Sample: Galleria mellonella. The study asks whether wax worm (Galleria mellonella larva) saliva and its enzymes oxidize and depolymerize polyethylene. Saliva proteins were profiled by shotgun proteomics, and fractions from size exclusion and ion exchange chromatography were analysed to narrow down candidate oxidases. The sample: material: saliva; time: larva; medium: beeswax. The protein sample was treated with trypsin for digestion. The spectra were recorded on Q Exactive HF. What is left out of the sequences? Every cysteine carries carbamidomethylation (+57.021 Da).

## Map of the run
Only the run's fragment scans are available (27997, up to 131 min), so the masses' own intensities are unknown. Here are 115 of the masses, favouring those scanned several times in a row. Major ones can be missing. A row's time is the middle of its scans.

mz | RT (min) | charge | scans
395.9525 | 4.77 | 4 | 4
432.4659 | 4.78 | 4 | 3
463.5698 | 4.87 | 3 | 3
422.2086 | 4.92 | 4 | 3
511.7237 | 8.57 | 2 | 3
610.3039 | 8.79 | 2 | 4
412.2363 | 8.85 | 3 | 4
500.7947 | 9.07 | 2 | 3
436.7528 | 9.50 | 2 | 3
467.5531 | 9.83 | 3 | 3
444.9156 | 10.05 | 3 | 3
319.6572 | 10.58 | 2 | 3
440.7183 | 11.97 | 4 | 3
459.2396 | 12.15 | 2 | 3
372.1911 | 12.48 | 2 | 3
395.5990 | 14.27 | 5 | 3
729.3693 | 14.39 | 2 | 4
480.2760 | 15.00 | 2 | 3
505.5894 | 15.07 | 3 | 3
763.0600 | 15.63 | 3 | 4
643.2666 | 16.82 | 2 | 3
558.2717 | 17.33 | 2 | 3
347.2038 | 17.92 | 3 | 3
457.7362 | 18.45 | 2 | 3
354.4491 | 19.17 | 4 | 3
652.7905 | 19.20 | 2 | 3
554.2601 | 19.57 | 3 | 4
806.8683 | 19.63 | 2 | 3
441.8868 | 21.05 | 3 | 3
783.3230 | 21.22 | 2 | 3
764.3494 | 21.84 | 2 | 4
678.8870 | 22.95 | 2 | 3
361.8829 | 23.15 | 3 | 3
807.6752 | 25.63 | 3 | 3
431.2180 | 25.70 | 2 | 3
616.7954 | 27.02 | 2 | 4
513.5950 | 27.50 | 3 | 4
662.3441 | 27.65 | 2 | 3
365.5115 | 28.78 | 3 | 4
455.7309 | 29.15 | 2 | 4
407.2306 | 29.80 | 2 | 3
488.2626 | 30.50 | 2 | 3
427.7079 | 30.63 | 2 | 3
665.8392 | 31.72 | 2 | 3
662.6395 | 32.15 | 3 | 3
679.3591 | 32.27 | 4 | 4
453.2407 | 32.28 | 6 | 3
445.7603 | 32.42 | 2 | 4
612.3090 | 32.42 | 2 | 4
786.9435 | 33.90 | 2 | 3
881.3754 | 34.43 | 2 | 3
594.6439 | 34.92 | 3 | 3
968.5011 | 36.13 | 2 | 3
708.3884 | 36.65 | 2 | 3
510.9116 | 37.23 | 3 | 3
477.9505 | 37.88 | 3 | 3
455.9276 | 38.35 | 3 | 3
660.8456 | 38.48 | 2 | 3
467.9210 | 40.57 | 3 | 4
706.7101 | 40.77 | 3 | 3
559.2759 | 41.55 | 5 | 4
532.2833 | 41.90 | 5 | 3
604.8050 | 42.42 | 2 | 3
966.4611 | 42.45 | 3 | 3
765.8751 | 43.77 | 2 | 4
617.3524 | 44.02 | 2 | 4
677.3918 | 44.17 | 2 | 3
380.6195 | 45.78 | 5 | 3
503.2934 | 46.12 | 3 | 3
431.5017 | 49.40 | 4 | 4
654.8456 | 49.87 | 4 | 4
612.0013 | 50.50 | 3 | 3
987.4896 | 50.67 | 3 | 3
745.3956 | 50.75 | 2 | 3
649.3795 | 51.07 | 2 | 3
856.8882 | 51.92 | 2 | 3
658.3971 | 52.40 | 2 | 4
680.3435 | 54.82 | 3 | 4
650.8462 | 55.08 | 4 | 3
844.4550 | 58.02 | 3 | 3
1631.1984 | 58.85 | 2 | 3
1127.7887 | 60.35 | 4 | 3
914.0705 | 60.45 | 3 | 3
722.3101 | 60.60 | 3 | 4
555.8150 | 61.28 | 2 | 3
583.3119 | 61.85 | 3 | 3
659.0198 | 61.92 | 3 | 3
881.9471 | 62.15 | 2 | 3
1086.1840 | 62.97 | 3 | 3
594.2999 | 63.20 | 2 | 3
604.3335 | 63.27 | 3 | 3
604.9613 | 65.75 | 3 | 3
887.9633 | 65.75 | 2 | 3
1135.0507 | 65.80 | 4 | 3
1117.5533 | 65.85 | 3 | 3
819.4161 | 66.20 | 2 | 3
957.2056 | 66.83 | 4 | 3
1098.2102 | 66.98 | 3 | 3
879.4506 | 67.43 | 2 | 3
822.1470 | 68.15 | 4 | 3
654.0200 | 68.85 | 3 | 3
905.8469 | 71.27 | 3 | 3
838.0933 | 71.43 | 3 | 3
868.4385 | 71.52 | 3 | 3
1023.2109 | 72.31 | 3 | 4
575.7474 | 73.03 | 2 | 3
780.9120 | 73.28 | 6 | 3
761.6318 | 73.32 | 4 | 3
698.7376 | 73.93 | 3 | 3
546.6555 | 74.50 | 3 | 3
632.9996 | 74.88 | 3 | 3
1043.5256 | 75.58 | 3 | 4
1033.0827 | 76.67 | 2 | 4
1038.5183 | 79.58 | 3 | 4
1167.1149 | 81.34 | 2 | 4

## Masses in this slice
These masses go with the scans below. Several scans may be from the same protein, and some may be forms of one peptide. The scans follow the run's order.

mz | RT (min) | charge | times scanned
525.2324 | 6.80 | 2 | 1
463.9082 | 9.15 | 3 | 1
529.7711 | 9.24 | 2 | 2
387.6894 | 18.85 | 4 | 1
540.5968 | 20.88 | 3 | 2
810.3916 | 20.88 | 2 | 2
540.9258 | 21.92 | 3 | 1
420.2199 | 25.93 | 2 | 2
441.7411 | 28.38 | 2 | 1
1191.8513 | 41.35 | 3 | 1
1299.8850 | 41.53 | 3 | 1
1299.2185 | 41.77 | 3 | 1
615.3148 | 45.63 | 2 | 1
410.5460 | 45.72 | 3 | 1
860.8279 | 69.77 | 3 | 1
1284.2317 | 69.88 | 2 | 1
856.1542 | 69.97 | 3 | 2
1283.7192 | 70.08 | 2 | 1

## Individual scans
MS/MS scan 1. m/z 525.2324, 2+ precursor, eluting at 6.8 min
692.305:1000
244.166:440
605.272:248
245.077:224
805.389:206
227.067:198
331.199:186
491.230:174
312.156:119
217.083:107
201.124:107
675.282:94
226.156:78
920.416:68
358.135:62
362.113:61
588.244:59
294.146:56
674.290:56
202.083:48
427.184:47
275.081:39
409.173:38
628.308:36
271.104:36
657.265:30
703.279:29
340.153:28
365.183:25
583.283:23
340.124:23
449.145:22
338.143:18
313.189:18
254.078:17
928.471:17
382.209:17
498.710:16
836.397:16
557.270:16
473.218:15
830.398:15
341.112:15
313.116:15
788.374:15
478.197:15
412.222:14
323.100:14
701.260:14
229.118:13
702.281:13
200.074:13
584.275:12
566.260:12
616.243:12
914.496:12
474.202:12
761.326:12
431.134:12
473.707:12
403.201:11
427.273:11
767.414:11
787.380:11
Top hit: EDISNCSPK (prob. 99%)
Source protein: Insecticyanin-A-like (LOC113514606, A0ABM3MYY2)
Annotated peaks: y2 (244.166), y3 (331.199), y4 (491.230), y5 (605.272), y6 (692.305), y7 (805.389), y7++ (403.201), y8 (920.416), b2 (245.077), y2-H2O (226.156), y3-H2O (313.189), y4-H2O (473.218), y4-NH3 (474.202), y5-NH3 (588.244), y6-H2O (674.290), y6-NH3 (675.282), y6-NH3++ (338.143), y7-H2O (787.380), b2-H2O (227.067), b3-H2O (340.153), b4-H2O (427.184), b6-H2O (701.260), a2 (217.083), int(IS) (201.124), int(SN) (202.083), int(DI) (229.118), int(NC) (275.081), int(SNC) (362.113), int(SNCS) (449.145)

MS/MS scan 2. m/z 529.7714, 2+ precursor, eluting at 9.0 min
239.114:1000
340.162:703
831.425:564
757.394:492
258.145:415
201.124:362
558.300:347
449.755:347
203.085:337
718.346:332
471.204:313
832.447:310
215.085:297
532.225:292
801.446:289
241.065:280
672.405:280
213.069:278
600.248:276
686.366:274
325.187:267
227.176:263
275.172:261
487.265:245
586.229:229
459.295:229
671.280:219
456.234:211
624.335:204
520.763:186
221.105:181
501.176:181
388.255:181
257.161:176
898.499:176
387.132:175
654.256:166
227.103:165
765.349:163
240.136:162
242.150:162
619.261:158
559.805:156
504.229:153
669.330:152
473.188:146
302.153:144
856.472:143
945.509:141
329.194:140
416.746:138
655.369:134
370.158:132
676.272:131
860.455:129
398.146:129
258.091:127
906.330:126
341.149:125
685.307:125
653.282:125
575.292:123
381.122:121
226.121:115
Top hit: CPENVALQK (prob. 99%)
Source protein: Insecticyanin-A-like (LOC113514606, A0ABM3MYY2)
Annotated peaks: y2 (275.172), y3 (388.255), y4 (459.295), y6 (672.405), y7 (801.446), y8 (898.499), y8++ (449.755), b2 (258.091), b3 (387.132), b4 (501.176), b5 (600.248), b6 (671.280), y2-H2O (257.161), y2-NH3 (258.145), y6-NH3 (655.369), b6-NH3 (654.256), prec-H2O++ (520.763), int(PENVAL) (624.335)

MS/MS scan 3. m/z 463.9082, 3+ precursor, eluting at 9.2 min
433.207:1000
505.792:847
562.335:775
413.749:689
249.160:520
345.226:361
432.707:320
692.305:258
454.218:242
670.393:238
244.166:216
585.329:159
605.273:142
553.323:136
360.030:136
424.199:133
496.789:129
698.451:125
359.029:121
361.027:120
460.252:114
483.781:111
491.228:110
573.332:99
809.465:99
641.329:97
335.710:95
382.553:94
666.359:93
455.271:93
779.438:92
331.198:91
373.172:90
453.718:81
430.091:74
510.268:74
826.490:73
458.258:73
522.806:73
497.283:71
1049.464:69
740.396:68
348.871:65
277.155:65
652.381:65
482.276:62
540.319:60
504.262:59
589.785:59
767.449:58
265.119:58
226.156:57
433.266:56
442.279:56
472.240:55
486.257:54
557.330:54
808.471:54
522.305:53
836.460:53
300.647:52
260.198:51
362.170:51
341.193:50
Against scan 1, this peptide measures about 340.25 Da heavier. The peaks in common include that scan's y2, y3, y4, y5 and y6. Moved by the same mass: that scan's b2 to 585.329 (b5 here).
Top hit: LVKEDISNCSPK (prob. 90%)
Source protein: Insecticyanin-A-like (LOC113514606, A0ABM3MYY2)
Annotated peaks: y2 (244.166), y3 (331.198), y4 (491.228), y5 (605.273), y6 (692.305), y9 (1049.464), b5 (585.329), y2-H2O (226.156), b6-NH3++ (341.193), a5 (557.330)

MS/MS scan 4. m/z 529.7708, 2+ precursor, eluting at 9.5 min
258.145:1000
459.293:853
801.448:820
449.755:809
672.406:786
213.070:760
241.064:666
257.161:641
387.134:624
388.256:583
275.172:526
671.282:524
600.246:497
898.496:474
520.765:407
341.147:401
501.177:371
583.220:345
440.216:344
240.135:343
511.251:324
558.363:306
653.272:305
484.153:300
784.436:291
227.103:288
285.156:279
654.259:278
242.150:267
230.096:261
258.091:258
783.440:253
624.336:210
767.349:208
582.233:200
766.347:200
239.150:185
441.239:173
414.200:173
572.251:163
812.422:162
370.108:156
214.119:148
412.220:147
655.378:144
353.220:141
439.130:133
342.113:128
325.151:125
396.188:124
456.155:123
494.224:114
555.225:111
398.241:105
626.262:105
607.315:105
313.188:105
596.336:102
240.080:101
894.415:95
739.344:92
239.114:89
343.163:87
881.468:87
Same precursor as scan 2. The peaks in common include scan 2's b6, y2, y3, y4, y6, y7, y8 and y8++.
Top hit: CPENVALQK (prob. 99%)
Source protein: Insecticyanin-A-like (LOC113514606, A0ABM3MYY2)
Annotated peaks: y2 (275.172), y3 (388.256), y4 (459.293), y5 (558.363), y6 (672.406), y7 (801.448), y8 (898.496), y8++ (449.755), b2 (258.091), b3 (387.134), b4 (501.177), b5 (600.246), b6 (671.282), y2-H2O (257.161), y2-NH3 (258.145), y6-NH3 (655.378), y7-H2O (783.440), y8-NH3 (881.468), y8-NH3++ (441.239), b2-H2O (240.080), b4-NH3 (484.153), b5-H2O (582.233), b5-NH3 (583.220), b6-H2O (653.272), b6-NH3 (654.259), b8-H2O (894.415), a2 (230.096), a5 (572.251), prec-H2O++ (520.765), int(NV) (214.119), int(PE) (227.103), int(LQ) (242.150), int(NVA) (285.156), int(ALQ) (313.188), int(ENV-H2O) (325.151), int(PEN) (341.147), int(ENV) (343.163), int(NVAL) (398.241), int(ENVA) (414.200), int(PENV) (440.216), int(PENVA) (511.251), int(PENVAL) (624.336)

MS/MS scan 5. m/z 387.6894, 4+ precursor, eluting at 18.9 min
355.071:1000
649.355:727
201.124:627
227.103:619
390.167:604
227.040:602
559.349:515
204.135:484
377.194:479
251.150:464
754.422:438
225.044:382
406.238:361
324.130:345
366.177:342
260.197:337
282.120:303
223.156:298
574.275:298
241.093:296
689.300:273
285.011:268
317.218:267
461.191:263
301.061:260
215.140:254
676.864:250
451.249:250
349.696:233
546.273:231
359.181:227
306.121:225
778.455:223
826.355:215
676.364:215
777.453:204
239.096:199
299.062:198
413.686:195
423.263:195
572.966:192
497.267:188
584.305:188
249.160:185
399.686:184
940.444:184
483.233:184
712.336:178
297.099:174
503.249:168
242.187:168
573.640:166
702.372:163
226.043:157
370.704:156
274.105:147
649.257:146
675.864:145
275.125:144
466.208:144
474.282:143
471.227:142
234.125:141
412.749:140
Top hit: no peptide assigned

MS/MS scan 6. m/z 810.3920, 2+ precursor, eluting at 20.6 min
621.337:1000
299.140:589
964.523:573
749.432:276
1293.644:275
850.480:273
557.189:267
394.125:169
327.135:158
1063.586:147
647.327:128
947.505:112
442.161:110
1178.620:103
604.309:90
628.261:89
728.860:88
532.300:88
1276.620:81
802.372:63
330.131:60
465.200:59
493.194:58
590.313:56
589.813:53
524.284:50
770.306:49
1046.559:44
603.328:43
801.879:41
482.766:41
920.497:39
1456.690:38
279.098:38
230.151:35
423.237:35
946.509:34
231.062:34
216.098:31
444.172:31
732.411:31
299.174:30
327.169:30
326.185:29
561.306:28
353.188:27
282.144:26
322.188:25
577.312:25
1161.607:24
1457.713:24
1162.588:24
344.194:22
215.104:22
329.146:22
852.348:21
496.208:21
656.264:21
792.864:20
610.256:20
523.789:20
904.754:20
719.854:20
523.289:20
Top hit: YYDDVNTKPTTFR (prob. 99%)
Source protein: Insecticyanin-A-like (LOC113514606, A0ABM3MYY2)
Annotated peaks: y2 (322.188), y3 (423.237), y4 (524.284), y5 (621.337), y6 (749.432), y7 (850.480), y8 (964.523), y8++ (482.766), y9 (1063.586), y9++ (532.300), y10 (1178.620), y10++ (589.813), y11 (1293.644), y11++ (647.327), y12++ (728.860), b2 (327.135), b3 (442.161), b4 (557.189), b5 (656.264), b6 (770.306), y5-H2O (603.328), y5-NH3 (604.309), y6-NH3 (732.411), y8-H2O (946.509), y8-NH3 (947.505), y9-NH3 (1046.559), y9-H2O++ (523.289), y9-NH3++ (523.789), y11-NH3 (1276.620), y12-H2O++ (719.854), a2 (299.140), a5 (628.261), prec-NH3++ (801.879), int(DV) (215.104), int(NT) (216.098), int(TK) (230.151), int(DD) (231.062), int(YD) (279.098), int(NTK-H2O) (326.185), int(DVN) (329.146), int(DDV) (330.131), int(NTK) (344.194), int(YDD) (394.125), int(DDVN) (444.172), int(YDDV) (493.194), y10++ 13C (590.313)

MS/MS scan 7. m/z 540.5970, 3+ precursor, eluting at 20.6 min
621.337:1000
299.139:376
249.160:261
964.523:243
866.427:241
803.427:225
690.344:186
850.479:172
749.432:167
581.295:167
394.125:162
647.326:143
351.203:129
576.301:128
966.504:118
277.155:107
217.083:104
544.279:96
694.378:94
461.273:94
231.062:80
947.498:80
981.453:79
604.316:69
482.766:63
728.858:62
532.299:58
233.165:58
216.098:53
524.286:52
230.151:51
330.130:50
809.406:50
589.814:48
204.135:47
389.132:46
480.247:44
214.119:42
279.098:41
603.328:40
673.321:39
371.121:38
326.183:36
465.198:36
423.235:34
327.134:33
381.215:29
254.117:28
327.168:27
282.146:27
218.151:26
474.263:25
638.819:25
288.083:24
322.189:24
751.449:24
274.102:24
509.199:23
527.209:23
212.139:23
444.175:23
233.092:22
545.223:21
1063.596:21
Same neutral mass as scan 6, in a different charge state and at about the same time. The peaks in common include that scan's y7, y8, y8++, y9, y9++, y10++, y11++ and y12++.
Top hit: YYDDVNTKPTTFR (prob. 99%)
Source protein: Insecticyanin-A-like (LOC113514606, A0ABM3MYY2)
Annotated peaks: y2 (322.189), y3 (423.235), y4 (524.286), y5 (621.337), y6 (749.432), y7 (850.479), y8 (964.523), y8++ (482.766), y9 (1063.596), y9++ (532.299), y10++ (589.814), y11++ (647.326), y12++ (728.858), b2 (327.134), y5-H2O (603.328), y5-NH3 (604.316), y8-NH3 (947.498), y10-NH3++ (581.295), y11-NH3++ (638.819), a2 (299.139), int(TK-H2O) (212.139), int(VN) (214.119), int(NT) (216.098), int(TK) (230.151), int(DD) (231.062), int(YD) (279.098), int(DDV) (330.130), int(YDD) (394.125), int(DDVN) (444.175)

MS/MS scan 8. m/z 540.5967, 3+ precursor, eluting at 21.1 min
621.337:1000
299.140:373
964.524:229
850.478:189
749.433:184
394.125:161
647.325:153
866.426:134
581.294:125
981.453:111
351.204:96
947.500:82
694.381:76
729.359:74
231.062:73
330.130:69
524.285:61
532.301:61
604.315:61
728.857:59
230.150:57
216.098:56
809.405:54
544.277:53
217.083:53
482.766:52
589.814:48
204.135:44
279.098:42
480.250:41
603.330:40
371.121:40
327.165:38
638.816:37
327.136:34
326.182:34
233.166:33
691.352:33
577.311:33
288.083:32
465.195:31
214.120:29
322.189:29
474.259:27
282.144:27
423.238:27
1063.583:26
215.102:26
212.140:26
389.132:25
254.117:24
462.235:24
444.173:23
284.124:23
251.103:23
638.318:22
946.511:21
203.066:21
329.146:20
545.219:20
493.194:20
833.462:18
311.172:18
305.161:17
Same precursor as scan 7. Recurring here: that scan's y7, y8, y8++, y9, y9++, y10++, y11++ and y12++.
Top hit: YYDDVNTKPTTFR (prob. 99%)
Source protein: Insecticyanin-A-like (LOC113514606, A0ABM3MYY2)
Annotated peaks: y2 (322.189), y3 (423.238), y4 (524.285), y5 (621.337), y5++ (311.172), y6 (749.433), y7 (850.478), y8 (964.524), y8++ (482.766), y9 (1063.583), y9++ (532.301), y10++ (589.814), y11++ (647.325), y12++ (728.857), b2 (327.136), y2-NH3 (305.161), y5-H2O (603.330), y5-NH3 (604.315), y7-NH3 (833.462), y8-H2O (946.511), y8-NH3 (947.500), y8-NH3++ (474.259), y10-NH3++ (581.294), y11-H2O++ (638.318), y11-NH3++ (638.816), a2 (299.140), int(DD-CO) (203.066), int(TK-H2O) (212.140), int(VN) (214.120), int(DV) (215.102), int(NT) (216.098), int(TK) (230.150), int(DD) (231.062), int(YD-CO) (251.103), int(YD) (279.098), int(DVN) (329.146), int(DDV) (330.130), int(YDD) (394.125), int(DDVN) (444.173), int(YDDV) (493.194), y12++ 13C (729.359)

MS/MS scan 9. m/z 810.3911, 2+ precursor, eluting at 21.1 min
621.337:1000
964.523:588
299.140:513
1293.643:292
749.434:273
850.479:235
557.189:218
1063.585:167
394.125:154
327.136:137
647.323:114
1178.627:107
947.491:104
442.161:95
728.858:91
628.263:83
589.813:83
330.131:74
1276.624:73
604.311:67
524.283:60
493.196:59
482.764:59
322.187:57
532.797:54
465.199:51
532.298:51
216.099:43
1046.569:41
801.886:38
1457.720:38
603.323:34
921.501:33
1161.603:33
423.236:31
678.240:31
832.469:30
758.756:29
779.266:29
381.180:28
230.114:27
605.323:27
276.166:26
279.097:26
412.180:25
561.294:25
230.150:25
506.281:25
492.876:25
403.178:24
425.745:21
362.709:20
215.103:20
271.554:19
The same neutral mass as scan 8, at another charge and at about the same time. Recurring here: scan 8's y7, y8, y8++, y9, y9++, y10++, y11++ and y12++.
Top hit: YYDDVNTKPTTFR (prob. 99%)
Source protein: Insecticyanin-A-like (LOC113514606, A0ABM3MYY2)
Annotated peaks: y2 (322.187), y3 (423.236), y4 (524.283), y5 (621.337), y6 (749.434), y7 (850.479), y7++ (425.745), y8 (964.523), y8++ (482.764), y9 (1063.585), y9++ (532.298), y10 (1178.627), y10++ (589.813), y11 (1293.643), y11++ (647.323), y12++ (728.858), b2 (327.136), b3 (442.161), b4 (557.189), y5-H2O (603.323), y5-NH3 (604.311), y7-H2O (832.469), y8-NH3 (947.491), y9-NH3 (1046.569), y11-NH3 (1276.624), a2 (299.140), int(DV) (215.103), int(NT) (216.099), int(TK) (230.150), int(YD) (279.097), int(DDV) (330.131), int(YDD) (394.125), int(YDDV) (493.196), y9++ 13C (532.797)

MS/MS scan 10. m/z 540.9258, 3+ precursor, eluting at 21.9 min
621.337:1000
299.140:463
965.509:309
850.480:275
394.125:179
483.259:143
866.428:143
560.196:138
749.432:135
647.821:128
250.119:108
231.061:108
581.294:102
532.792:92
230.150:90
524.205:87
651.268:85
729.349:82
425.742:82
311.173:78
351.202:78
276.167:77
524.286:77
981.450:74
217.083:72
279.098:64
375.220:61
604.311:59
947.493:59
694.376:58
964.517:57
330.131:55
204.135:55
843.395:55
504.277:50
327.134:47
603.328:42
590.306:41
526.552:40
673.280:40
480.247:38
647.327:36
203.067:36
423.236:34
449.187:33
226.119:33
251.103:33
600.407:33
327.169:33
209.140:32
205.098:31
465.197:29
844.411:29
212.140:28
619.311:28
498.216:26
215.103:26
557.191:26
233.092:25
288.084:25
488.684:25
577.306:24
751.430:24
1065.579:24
Compared with scan 6, this peptide measures about 0.99 Da heavier. The peaks in common include that scan's b2, b4, y3, y4, y5, y6 and y7. Shifted by that mass, divided by the ion's charge: scan 6's y8 to 965.509, y8++ to 483.259, y9++ to 532.792, y10++ to 590.306, y11++ to 647.821.
Top hit: YYDDVN[Deamidated]TKPTTFR (prob. 99%)
Source protein: Insecticyanin-A-like (LOC113514606, A0ABM3MYY2)
Annotated peaks: y3 (423.236), y4 (524.286), y5 (621.337), y5++ (311.173), y6 (749.432), y6++ (375.220), y7 (850.480), y7++ (425.742), y8 (965.509), y8++ (483.259), y9++ (532.792), y10++ (590.306), y11++ (647.821), y12++ (729.349), b2 (327.134), b4 (557.191), y5-H2O (603.328), y5-NH3 (604.311), y8-H2O (947.493), a2 (299.140), int(DD-CO) (203.067), int(TK-H2O) (212.140), int(DV) (215.103), int(N[Deamidated]T) (217.083), int(TK) (230.150), int(DD) (231.061), int(YD-CO) (251.103), int(YD) (279.098), int(DDV) (330.131), int(YDD) (394.125)

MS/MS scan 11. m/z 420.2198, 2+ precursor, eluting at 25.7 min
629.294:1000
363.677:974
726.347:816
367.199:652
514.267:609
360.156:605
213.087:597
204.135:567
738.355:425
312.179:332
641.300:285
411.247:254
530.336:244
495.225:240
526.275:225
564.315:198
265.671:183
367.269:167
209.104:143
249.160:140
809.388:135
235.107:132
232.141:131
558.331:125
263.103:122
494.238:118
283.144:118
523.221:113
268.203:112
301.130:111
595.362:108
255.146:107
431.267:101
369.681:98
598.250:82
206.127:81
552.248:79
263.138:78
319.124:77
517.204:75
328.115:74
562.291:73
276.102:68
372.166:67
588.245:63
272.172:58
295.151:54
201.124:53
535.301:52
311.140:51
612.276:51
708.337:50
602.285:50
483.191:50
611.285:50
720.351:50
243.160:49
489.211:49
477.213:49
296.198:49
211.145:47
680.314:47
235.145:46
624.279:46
Top hit: LPDFYGK (prob. 99%)
Source protein: Insecticyanin-A-like (LOC113514606, A0ABM3MYY2)
Annotated peaks: y2 (204.135), y3 (367.199), y4 (514.267), y5 (629.294), y6 (726.347), y6++ (363.677), b2 (211.145), y5-H2O (611.285), y6-H2O (708.337), int(PDF) (360.156), int(DFYG) (483.191), int(PDFY) (523.221)

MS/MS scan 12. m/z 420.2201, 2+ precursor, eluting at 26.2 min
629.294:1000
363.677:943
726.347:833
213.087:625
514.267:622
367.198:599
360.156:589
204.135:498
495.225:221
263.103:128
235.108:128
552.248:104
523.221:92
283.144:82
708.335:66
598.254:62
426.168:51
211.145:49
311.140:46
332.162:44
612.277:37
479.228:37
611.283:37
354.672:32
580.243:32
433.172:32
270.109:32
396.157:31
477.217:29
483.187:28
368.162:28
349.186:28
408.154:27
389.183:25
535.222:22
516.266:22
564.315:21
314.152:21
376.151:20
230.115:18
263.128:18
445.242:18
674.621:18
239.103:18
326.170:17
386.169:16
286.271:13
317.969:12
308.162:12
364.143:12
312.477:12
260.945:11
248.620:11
The same precursor as scan 11. Shared peaks include that scan's b2, y2, y3, y4, y5, y6 and y6++.
Top hit: LPDFYGK (prob. 99%)
Source protein: Insecticyanin-A-like (LOC113514606, A0ABM3MYY2)
Annotated peaks: y2 (204.135), y3 (367.198), y4 (514.267), y5 (629.294), y6 (726.347), y6++ (363.677), b2 (211.145), b3 (326.170), y3-H2O (349.186), y5-H2O (611.283), y6-H2O (708.335), y6-H2O++ (354.672), b3-H2O (308.162), int(PD) (213.087), int(DF-CO) (235.108), int(DF) (263.103), int(FY-CO) (283.144), int(FY) (311.140), int(PDF) (360.156), int(FYG) (368.162), int(DFY) (426.168), int(DFYG) (483.187), int(PDFY) (523.221), int(PDFYG) (580.243)

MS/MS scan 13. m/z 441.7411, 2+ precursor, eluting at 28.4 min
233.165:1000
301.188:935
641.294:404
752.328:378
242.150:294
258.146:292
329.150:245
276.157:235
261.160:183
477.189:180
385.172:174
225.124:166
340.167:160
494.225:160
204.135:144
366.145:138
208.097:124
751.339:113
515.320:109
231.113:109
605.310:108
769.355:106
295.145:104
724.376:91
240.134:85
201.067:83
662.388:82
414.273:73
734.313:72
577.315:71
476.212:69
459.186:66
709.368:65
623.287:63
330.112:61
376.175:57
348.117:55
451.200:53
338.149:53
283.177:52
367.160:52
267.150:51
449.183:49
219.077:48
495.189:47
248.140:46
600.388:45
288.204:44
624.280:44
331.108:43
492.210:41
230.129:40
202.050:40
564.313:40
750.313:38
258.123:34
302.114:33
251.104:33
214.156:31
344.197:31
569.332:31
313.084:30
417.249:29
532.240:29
Top hit: GYFTLPGK (prob. 99%)
Source protein: Insecticyanin-A-like (LOC113514606, A0ABM3MYY2)
Annotated peaks: y2 (204.135), y3 (301.188), y4 (414.273), y5 (515.320), y6 (662.388), y3-H2O (283.177), b4-H2O (451.200), a3 (340.167)

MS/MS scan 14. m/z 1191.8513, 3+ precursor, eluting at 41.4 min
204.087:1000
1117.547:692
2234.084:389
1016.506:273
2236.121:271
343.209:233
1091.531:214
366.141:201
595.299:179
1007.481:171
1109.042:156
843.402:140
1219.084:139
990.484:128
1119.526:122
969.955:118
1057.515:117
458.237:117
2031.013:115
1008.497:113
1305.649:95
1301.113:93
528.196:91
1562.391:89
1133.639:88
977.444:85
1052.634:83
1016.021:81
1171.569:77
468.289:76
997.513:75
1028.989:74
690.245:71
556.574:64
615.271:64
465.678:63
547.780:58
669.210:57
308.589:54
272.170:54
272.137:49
Top hit: IEDAANLN[Glycan:HexNAc2Hex7]VTFTFHDAPR as its M+2 isotope (prob. 90%)
Source protein: Insecticyanin-A-like (LOC113514606, A0ABM3MYY2)
Annotated peaks: y2 (272.170), y3 (343.209), y4 (458.237), y5 (595.299), y7 (843.402), y8 (990.484), y9 (1091.531), b11-NH3 (1171.569), HexNAc oxonium (204.087), HexHexNAc oxonium (366.141), Hex2HexNAc oxonium (528.196), Y1++ (1117.547), Y2++ (1219.084), Y0 (2031.013), Y1 (2234.084)

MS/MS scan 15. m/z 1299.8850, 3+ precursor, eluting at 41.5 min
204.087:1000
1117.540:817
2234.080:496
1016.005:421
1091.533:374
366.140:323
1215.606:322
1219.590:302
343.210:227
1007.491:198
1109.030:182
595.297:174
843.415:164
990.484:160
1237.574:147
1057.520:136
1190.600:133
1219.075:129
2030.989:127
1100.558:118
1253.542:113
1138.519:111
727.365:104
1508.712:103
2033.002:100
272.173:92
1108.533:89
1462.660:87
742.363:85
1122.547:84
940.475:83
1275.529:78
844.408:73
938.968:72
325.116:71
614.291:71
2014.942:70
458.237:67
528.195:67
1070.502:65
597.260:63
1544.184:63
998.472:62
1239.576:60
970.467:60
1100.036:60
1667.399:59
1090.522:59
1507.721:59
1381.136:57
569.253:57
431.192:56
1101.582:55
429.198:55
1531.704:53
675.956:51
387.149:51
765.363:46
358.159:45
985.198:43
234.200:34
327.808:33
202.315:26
Top hit: IEDAANLN[Glycan:HexNAc2Hex9]VTFTFHDAPR as its M+2 isotope (prob. 90%)
Source protein: Insecticyanin-A-like (LOC113514606, A0ABM3MYY2)
Annotated peaks: y2 (272.173), y3 (343.210), y4 (458.237), y5 (595.297), y6 (742.363), y7 (843.415), y8 (990.484), y9 (1091.533), y10 (1190.600), b3 (358.159), b4 (429.198), b7 (727.365), b9 (940.475), b6-NH3 (597.260), HexNAc oxonium (204.087), HexHexNAc oxonium (366.140), Hex2HexNAc oxonium (528.195), Y0++ (1016.005), Y1++ (1117.540), Y2++ (1219.075), Y4++ (1381.136), Y0 (2030.989), Y1 (2234.080), int(EDAA) (387.149)

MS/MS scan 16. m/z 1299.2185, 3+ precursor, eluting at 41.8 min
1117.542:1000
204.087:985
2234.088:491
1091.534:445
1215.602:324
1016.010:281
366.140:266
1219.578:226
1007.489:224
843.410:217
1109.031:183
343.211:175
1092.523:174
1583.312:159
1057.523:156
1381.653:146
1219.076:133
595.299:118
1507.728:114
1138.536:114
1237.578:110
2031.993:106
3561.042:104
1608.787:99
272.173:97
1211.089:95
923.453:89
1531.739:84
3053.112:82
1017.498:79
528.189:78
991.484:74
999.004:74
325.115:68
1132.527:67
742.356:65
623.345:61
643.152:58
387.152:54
Top hit: IEDAANLN[Glycan:HexNAc2Hex9]VTFTFHDAPR (prob. 90%)
Source protein: Insecticyanin-A-like (LOC113514606, A0ABM3MYY2)
Annotated peaks: y2 (272.173), y3 (343.211), y5 (595.299), y6 (742.356), y7 (843.410), y9 (1091.534), b9-NH3 (923.453), HexNAc oxonium (204.087), HexHexNAc oxonium (366.140), Hex2HexNAc oxonium (528.189), Y0++ (1016.010), Y1++ (1117.542), Y2++ (1219.076), Y1 (2234.088), int(EDAA) (387.152), Y2++ 13C (1219.578)

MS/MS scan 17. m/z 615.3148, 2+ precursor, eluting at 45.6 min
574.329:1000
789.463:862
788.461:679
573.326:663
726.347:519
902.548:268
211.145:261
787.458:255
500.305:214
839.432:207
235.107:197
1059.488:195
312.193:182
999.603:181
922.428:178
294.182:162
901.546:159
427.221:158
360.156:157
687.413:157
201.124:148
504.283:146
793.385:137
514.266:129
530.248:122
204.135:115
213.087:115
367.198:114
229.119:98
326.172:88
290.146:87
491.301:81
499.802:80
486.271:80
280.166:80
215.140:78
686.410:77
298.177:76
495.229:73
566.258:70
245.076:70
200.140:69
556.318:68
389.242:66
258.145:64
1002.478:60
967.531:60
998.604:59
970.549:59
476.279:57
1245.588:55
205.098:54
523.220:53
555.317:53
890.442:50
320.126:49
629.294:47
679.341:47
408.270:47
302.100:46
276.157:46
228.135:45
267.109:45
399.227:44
Compared with scan 12, the neutral mass is about 390.19 Da heavier. Shared peaks include that scan's y2, y3, y4, y5 and y6.
Top hit: DFKLPDFYGK (prob. 99%)
Source protein: Insecticyanin-A-like (LOC113514606, A0ABM3MYY2)
Annotated peaks: y2 (204.135), y3 (367.198), y4 (514.266), y5 (629.294), y6 (726.347), y7 (839.432), y8 (967.531), b4 (504.283), b4-H2O (486.271), a2 (235.107)

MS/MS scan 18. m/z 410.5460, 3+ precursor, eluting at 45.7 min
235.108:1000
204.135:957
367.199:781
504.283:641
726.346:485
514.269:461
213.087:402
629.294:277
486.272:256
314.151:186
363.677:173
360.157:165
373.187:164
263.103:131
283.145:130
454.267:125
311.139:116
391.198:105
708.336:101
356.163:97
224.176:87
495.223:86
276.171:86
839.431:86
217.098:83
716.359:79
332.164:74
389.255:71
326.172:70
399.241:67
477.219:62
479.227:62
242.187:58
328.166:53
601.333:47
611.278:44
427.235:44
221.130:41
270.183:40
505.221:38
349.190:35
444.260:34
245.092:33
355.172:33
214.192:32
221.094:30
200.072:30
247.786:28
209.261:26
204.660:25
Same neutral mass as scan 17, in a different charge state and at about the same time. The peaks in common include scan 17's b4, y2, y3, y4, y5, y6 and y7.
Top hit: DFKLPDFYGK (prob. 99%)
Source protein: Insecticyanin-A-like (LOC113514606, A0ABM3MYY2)
Annotated peaks: y2 (204.135), y3 (367.199), y4 (514.269), y5 (629.294), y6 (726.346), y6++ (363.677), y7 (839.431), b2 (263.103), b3 (391.198), b4 (504.283), b5 (601.333), b6 (716.359), y3-H2O (349.190), y5-H2O (611.278), y6-H2O (708.336), b2-H2O (245.092), b3-H2O (373.187), b4-H2O (486.272), a2 (235.108), int(PD) (213.087), int(KL-CO) (214.192), int(YG) (221.094), int(KL) (242.187), int(FK) (276.171), int(FY-CO) (283.145), int(FY) (311.139), int(LPD) (326.172), int(PDF) (360.157), int(FKL) (389.255), int(KLPD) (454.267)

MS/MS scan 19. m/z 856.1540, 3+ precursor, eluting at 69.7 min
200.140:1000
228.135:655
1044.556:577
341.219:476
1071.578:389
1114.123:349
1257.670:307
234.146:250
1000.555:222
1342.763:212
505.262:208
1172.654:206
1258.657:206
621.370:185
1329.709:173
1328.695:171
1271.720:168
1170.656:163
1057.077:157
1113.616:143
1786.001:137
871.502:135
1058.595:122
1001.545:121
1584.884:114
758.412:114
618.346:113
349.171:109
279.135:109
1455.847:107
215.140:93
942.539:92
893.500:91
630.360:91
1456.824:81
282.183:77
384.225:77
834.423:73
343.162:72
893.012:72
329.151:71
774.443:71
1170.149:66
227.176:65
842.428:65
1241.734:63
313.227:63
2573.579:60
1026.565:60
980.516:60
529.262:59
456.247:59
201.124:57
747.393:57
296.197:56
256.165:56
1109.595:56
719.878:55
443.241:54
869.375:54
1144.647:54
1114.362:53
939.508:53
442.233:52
Top hit: NLILNDVSLELAVKPLSEIGVDSK (prob. 99%)
Source protein: Insecticyanin-A-like (LOC113514606, A0ABM3MYY2)
Annotated peaks: y2 (234.146), y3 (349.171), y5 (505.262), y6 (618.346), y7 (747.393), y8 (834.423), y10 (1044.556), y11 (1172.654), y12 (1271.720), y13 (1342.763), y14 (1455.847), y15 (1584.884), y17++ (893.012), y18++ (942.539), y20++ (1057.077), y21++ (1113.616), y22++ (1170.149), b2 (228.135), b3 (341.219), a2 (200.140), a3 (313.227), int(SL) (201.124), int(LI) (227.176), int(LND) (343.162), int(LNDV) (442.233), int(ILND) (456.247), y21++ 13C (1114.123), y22++ 13C (1170.656)

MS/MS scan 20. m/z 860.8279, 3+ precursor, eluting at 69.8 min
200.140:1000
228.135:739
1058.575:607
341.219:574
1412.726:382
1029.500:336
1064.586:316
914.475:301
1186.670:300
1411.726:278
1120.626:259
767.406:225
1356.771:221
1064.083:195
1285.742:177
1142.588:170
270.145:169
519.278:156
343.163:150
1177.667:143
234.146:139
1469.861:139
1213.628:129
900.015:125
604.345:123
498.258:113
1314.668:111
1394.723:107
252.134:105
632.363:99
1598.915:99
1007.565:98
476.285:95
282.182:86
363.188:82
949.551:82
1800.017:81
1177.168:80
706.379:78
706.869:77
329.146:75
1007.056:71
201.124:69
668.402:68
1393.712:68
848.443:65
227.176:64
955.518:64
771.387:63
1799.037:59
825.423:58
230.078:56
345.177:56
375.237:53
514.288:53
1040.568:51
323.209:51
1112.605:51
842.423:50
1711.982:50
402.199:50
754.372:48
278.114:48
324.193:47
Top hit: unknown

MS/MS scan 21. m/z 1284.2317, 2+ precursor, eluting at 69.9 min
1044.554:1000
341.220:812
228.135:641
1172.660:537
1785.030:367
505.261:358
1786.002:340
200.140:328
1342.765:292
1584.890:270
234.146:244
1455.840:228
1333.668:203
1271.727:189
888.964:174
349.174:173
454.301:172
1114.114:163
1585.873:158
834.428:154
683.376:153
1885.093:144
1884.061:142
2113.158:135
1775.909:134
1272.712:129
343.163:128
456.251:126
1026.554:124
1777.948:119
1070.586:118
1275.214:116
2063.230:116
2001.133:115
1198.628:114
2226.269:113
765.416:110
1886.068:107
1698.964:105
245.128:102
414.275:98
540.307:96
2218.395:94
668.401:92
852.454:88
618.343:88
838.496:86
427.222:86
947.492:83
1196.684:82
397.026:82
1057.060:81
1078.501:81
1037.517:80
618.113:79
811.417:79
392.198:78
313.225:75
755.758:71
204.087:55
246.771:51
Top hit: NLILNDVSLELAVKPLSEIGVDSK as its M+1 isotope (prob. 99%)
Source protein: Insecticyanin-A-like (LOC113514606, A0ABM3MYY2)
Annotated peaks: y2 (234.146), y3 (349.174), y5 (505.261), y6 (618.343), y8 (834.428), y9 (947.492), y10 (1044.554), y11 (1172.660), y12 (1271.727), y13 (1342.765), y14 (1455.840), y15 (1584.890), y17 (1785.030), y18 (1884.061), y20 (2113.158), y20++ (1057.060), b2 (228.135), b3 (341.220), b4 (454.301), b6 (683.376), y10-H2O (1026.554), b7-NH3 (765.416), b8-NH3 (852.454), a2 (200.140), a3 (313.225), prec-NH3++ (1275.214), int(LND) (343.163), int(PLSE) (427.222), int(PLSEI) (540.307)

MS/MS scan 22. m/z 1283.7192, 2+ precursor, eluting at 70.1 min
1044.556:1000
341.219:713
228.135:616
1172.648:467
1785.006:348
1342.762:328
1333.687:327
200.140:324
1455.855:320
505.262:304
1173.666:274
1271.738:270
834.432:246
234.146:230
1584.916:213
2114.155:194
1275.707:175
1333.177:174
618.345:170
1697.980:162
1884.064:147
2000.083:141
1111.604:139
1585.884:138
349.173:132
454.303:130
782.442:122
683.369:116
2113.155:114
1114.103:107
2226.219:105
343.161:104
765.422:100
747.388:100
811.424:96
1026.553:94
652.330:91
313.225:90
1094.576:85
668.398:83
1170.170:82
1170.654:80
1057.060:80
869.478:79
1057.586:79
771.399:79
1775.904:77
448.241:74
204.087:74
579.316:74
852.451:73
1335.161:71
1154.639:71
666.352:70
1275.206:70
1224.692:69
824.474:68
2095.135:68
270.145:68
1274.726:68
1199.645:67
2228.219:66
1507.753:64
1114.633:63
The same neutral mass as scan 19, at another charge and at about the same time. The peaks in common include scan 19's y8, y10, y11, y12, y13, y14, y20++ and y22++.
Top hit: NLILNDVSLELAVKPLSEIGVDSK (prob. 99%)
Source protein: Insecticyanin-A-like (LOC113514606, A0ABM3MYY2)
Annotated peaks: y2 (234.146), y3 (349.173), y4 (448.241), y5 (505.262), y6 (618.345), y7 (747.388), y8 (834.432), y10 (1044.556), y11 (1172.648), y12 (1271.738), y13 (1342.762), y14 (1455.855), y16 (1697.980), y17 (1785.006), y18 (1884.064), y20 (2113.155), y20++ (1057.060), y21 (2226.219), y22++ (1170.170), b2 (228.135), b3 (341.219), b4 (454.303), b6 (683.369), b7 (782.442), b8 (869.478), b10 (1111.604), b11 (1224.692), y10-H2O (1026.553), y11-H2O (1154.639), y20-H2O (2095.135), b6-NH3 (666.352), b7-NH3 (765.422), b8-NH3 (852.451), b10-NH3 (1094.576), a2 (200.140), a3 (313.225), prec-H2O++ (1274.726), prec-NH3++ (1275.206), int(LND) (343.161), prec-NH3++ 13C (1275.707), y20 13C (2114.155)

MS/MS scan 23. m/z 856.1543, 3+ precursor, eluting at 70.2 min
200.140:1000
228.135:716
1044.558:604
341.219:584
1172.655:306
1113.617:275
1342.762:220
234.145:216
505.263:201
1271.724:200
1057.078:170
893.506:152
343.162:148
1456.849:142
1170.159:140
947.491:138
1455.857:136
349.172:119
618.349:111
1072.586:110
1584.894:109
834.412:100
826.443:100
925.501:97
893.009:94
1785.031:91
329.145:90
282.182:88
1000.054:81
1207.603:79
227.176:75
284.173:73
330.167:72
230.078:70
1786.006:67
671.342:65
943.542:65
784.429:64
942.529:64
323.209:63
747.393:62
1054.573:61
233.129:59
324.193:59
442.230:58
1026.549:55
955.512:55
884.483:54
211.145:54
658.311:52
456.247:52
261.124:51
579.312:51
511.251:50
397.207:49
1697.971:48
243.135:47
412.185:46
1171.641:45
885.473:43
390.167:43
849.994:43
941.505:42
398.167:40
The same precursor as scan 19. Shared peaks include scan 19's y12, y13, y14, y15, y17++, y20++, y21++ and y22++.
Top hit: NLILNDVSLELAVKPLSEIGVDSK (prob. 99%)
Source protein: Insecticyanin-A-like (LOC113514606, A0ABM3MYY2)
Annotated peaks: y2 (234.145), y3 (349.172), y5 (505.263), y6 (618.349), y7 (747.393), y10 (1044.558), y11 (1172.655), y12 (1271.724), y13 (1342.762), y14 (1455.857), y15 (1584.894), y16 (1697.971), y17++ (893.009), y19++ (1000.054), y20++ (1057.078), y21++ (1113.617), y22++ (1170.159), b2 (228.135), b3 (341.219), y10-H2O (1026.549), y15-NH3++ (784.429), b3-H2O (323.209), b3-NH3 (324.193), a2 (200.140), int(PL) (211.145), int(LI) (227.176), int(ND) (230.078), int(LE) (243.135), int(NDV) (329.145), int(SLE) (330.167), int(LND) (343.162), int(LNDV) (442.230), int(ILND) (456.247), y17++ 13C (893.506), y14 13C (1456.849)

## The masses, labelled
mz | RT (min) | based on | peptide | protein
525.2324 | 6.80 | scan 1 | EDISNCSPK | Insecticyanin-A-like (A0ABM3MYY2)
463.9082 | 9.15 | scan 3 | LVKEDISNCSPK | Insecticyanin-A-like (A0ABM3MYY2)
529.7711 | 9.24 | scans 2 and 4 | CPENVALQK | Insecticyanin-A-like (A0ABM3MYY2)
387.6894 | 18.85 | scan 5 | unassigned | -
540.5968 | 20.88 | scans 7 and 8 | YYDDVNTKPTTFR | Insecticyanin-A-like (A0ABM3MYY2)
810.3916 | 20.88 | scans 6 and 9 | YYDDVNTKPTTFR | Insecticyanin-A-like (A0ABM3MYY2)
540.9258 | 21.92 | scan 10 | YYDDVN[Deamidated]TKPTTFR | Insecticyanin-A-like (A0ABM3MYY2)
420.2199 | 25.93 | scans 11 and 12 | LPDFYGK | Insecticyanin-A-like (A0ABM3MYY2)
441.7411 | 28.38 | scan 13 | GYFTLPGK | Insecticyanin-A-like (A0ABM3MYY2)
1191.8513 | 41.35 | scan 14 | IEDAANLN[Glycan:HexNAc2Hex7]VTFTFHDAPR as its M+2 isotope | Insecticyanin-A-like (A0ABM3MYY2)
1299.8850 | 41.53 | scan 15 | IEDAANLN[Glycan:HexNAc2Hex9]VTFTFHDAPR as its M+2 isotope | Insecticyanin-A-like (A0ABM3MYY2)
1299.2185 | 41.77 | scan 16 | IEDAANLN[Glycan:HexNAc2Hex9]VTFTFHDAPR | Insecticyanin-A-like (A0ABM3MYY2)
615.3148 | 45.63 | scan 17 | DFKLPDFYGK | Insecticyanin-A-like (A0ABM3MYY2)
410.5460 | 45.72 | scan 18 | DFKLPDFYGK | Insecticyanin-A-like (A0ABM3MYY2)
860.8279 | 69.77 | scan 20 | unassigned | -
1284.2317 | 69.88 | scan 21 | NLILNDVSLELAVKPLSEIGVDSK as its M+1 isotope | Insecticyanin-A-like (A0ABM3MYY2)
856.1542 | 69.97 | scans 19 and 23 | NLILNDVSLELAVKPLSEIGVDSK | Insecticyanin-A-like (A0ABM3MYY2)
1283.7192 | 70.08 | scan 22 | NLILNDVSLELAVKPLSEIGVDSK | Insecticyanin-A-like (A0ABM3MYY2)

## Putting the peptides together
- Scans 1, 2, 3, 4, 6, 7, 8, 9, 10, 11, 12, 13, 14, 15, 16, 17, 18, 19, 21, 22 and 23: 9 peptides of Insecticyanin-A-like (LOC113514606, A0ABM3MYY2). These scans cover residues 16-42, 97-114, 158-181 and 183-207 of its 212 residues.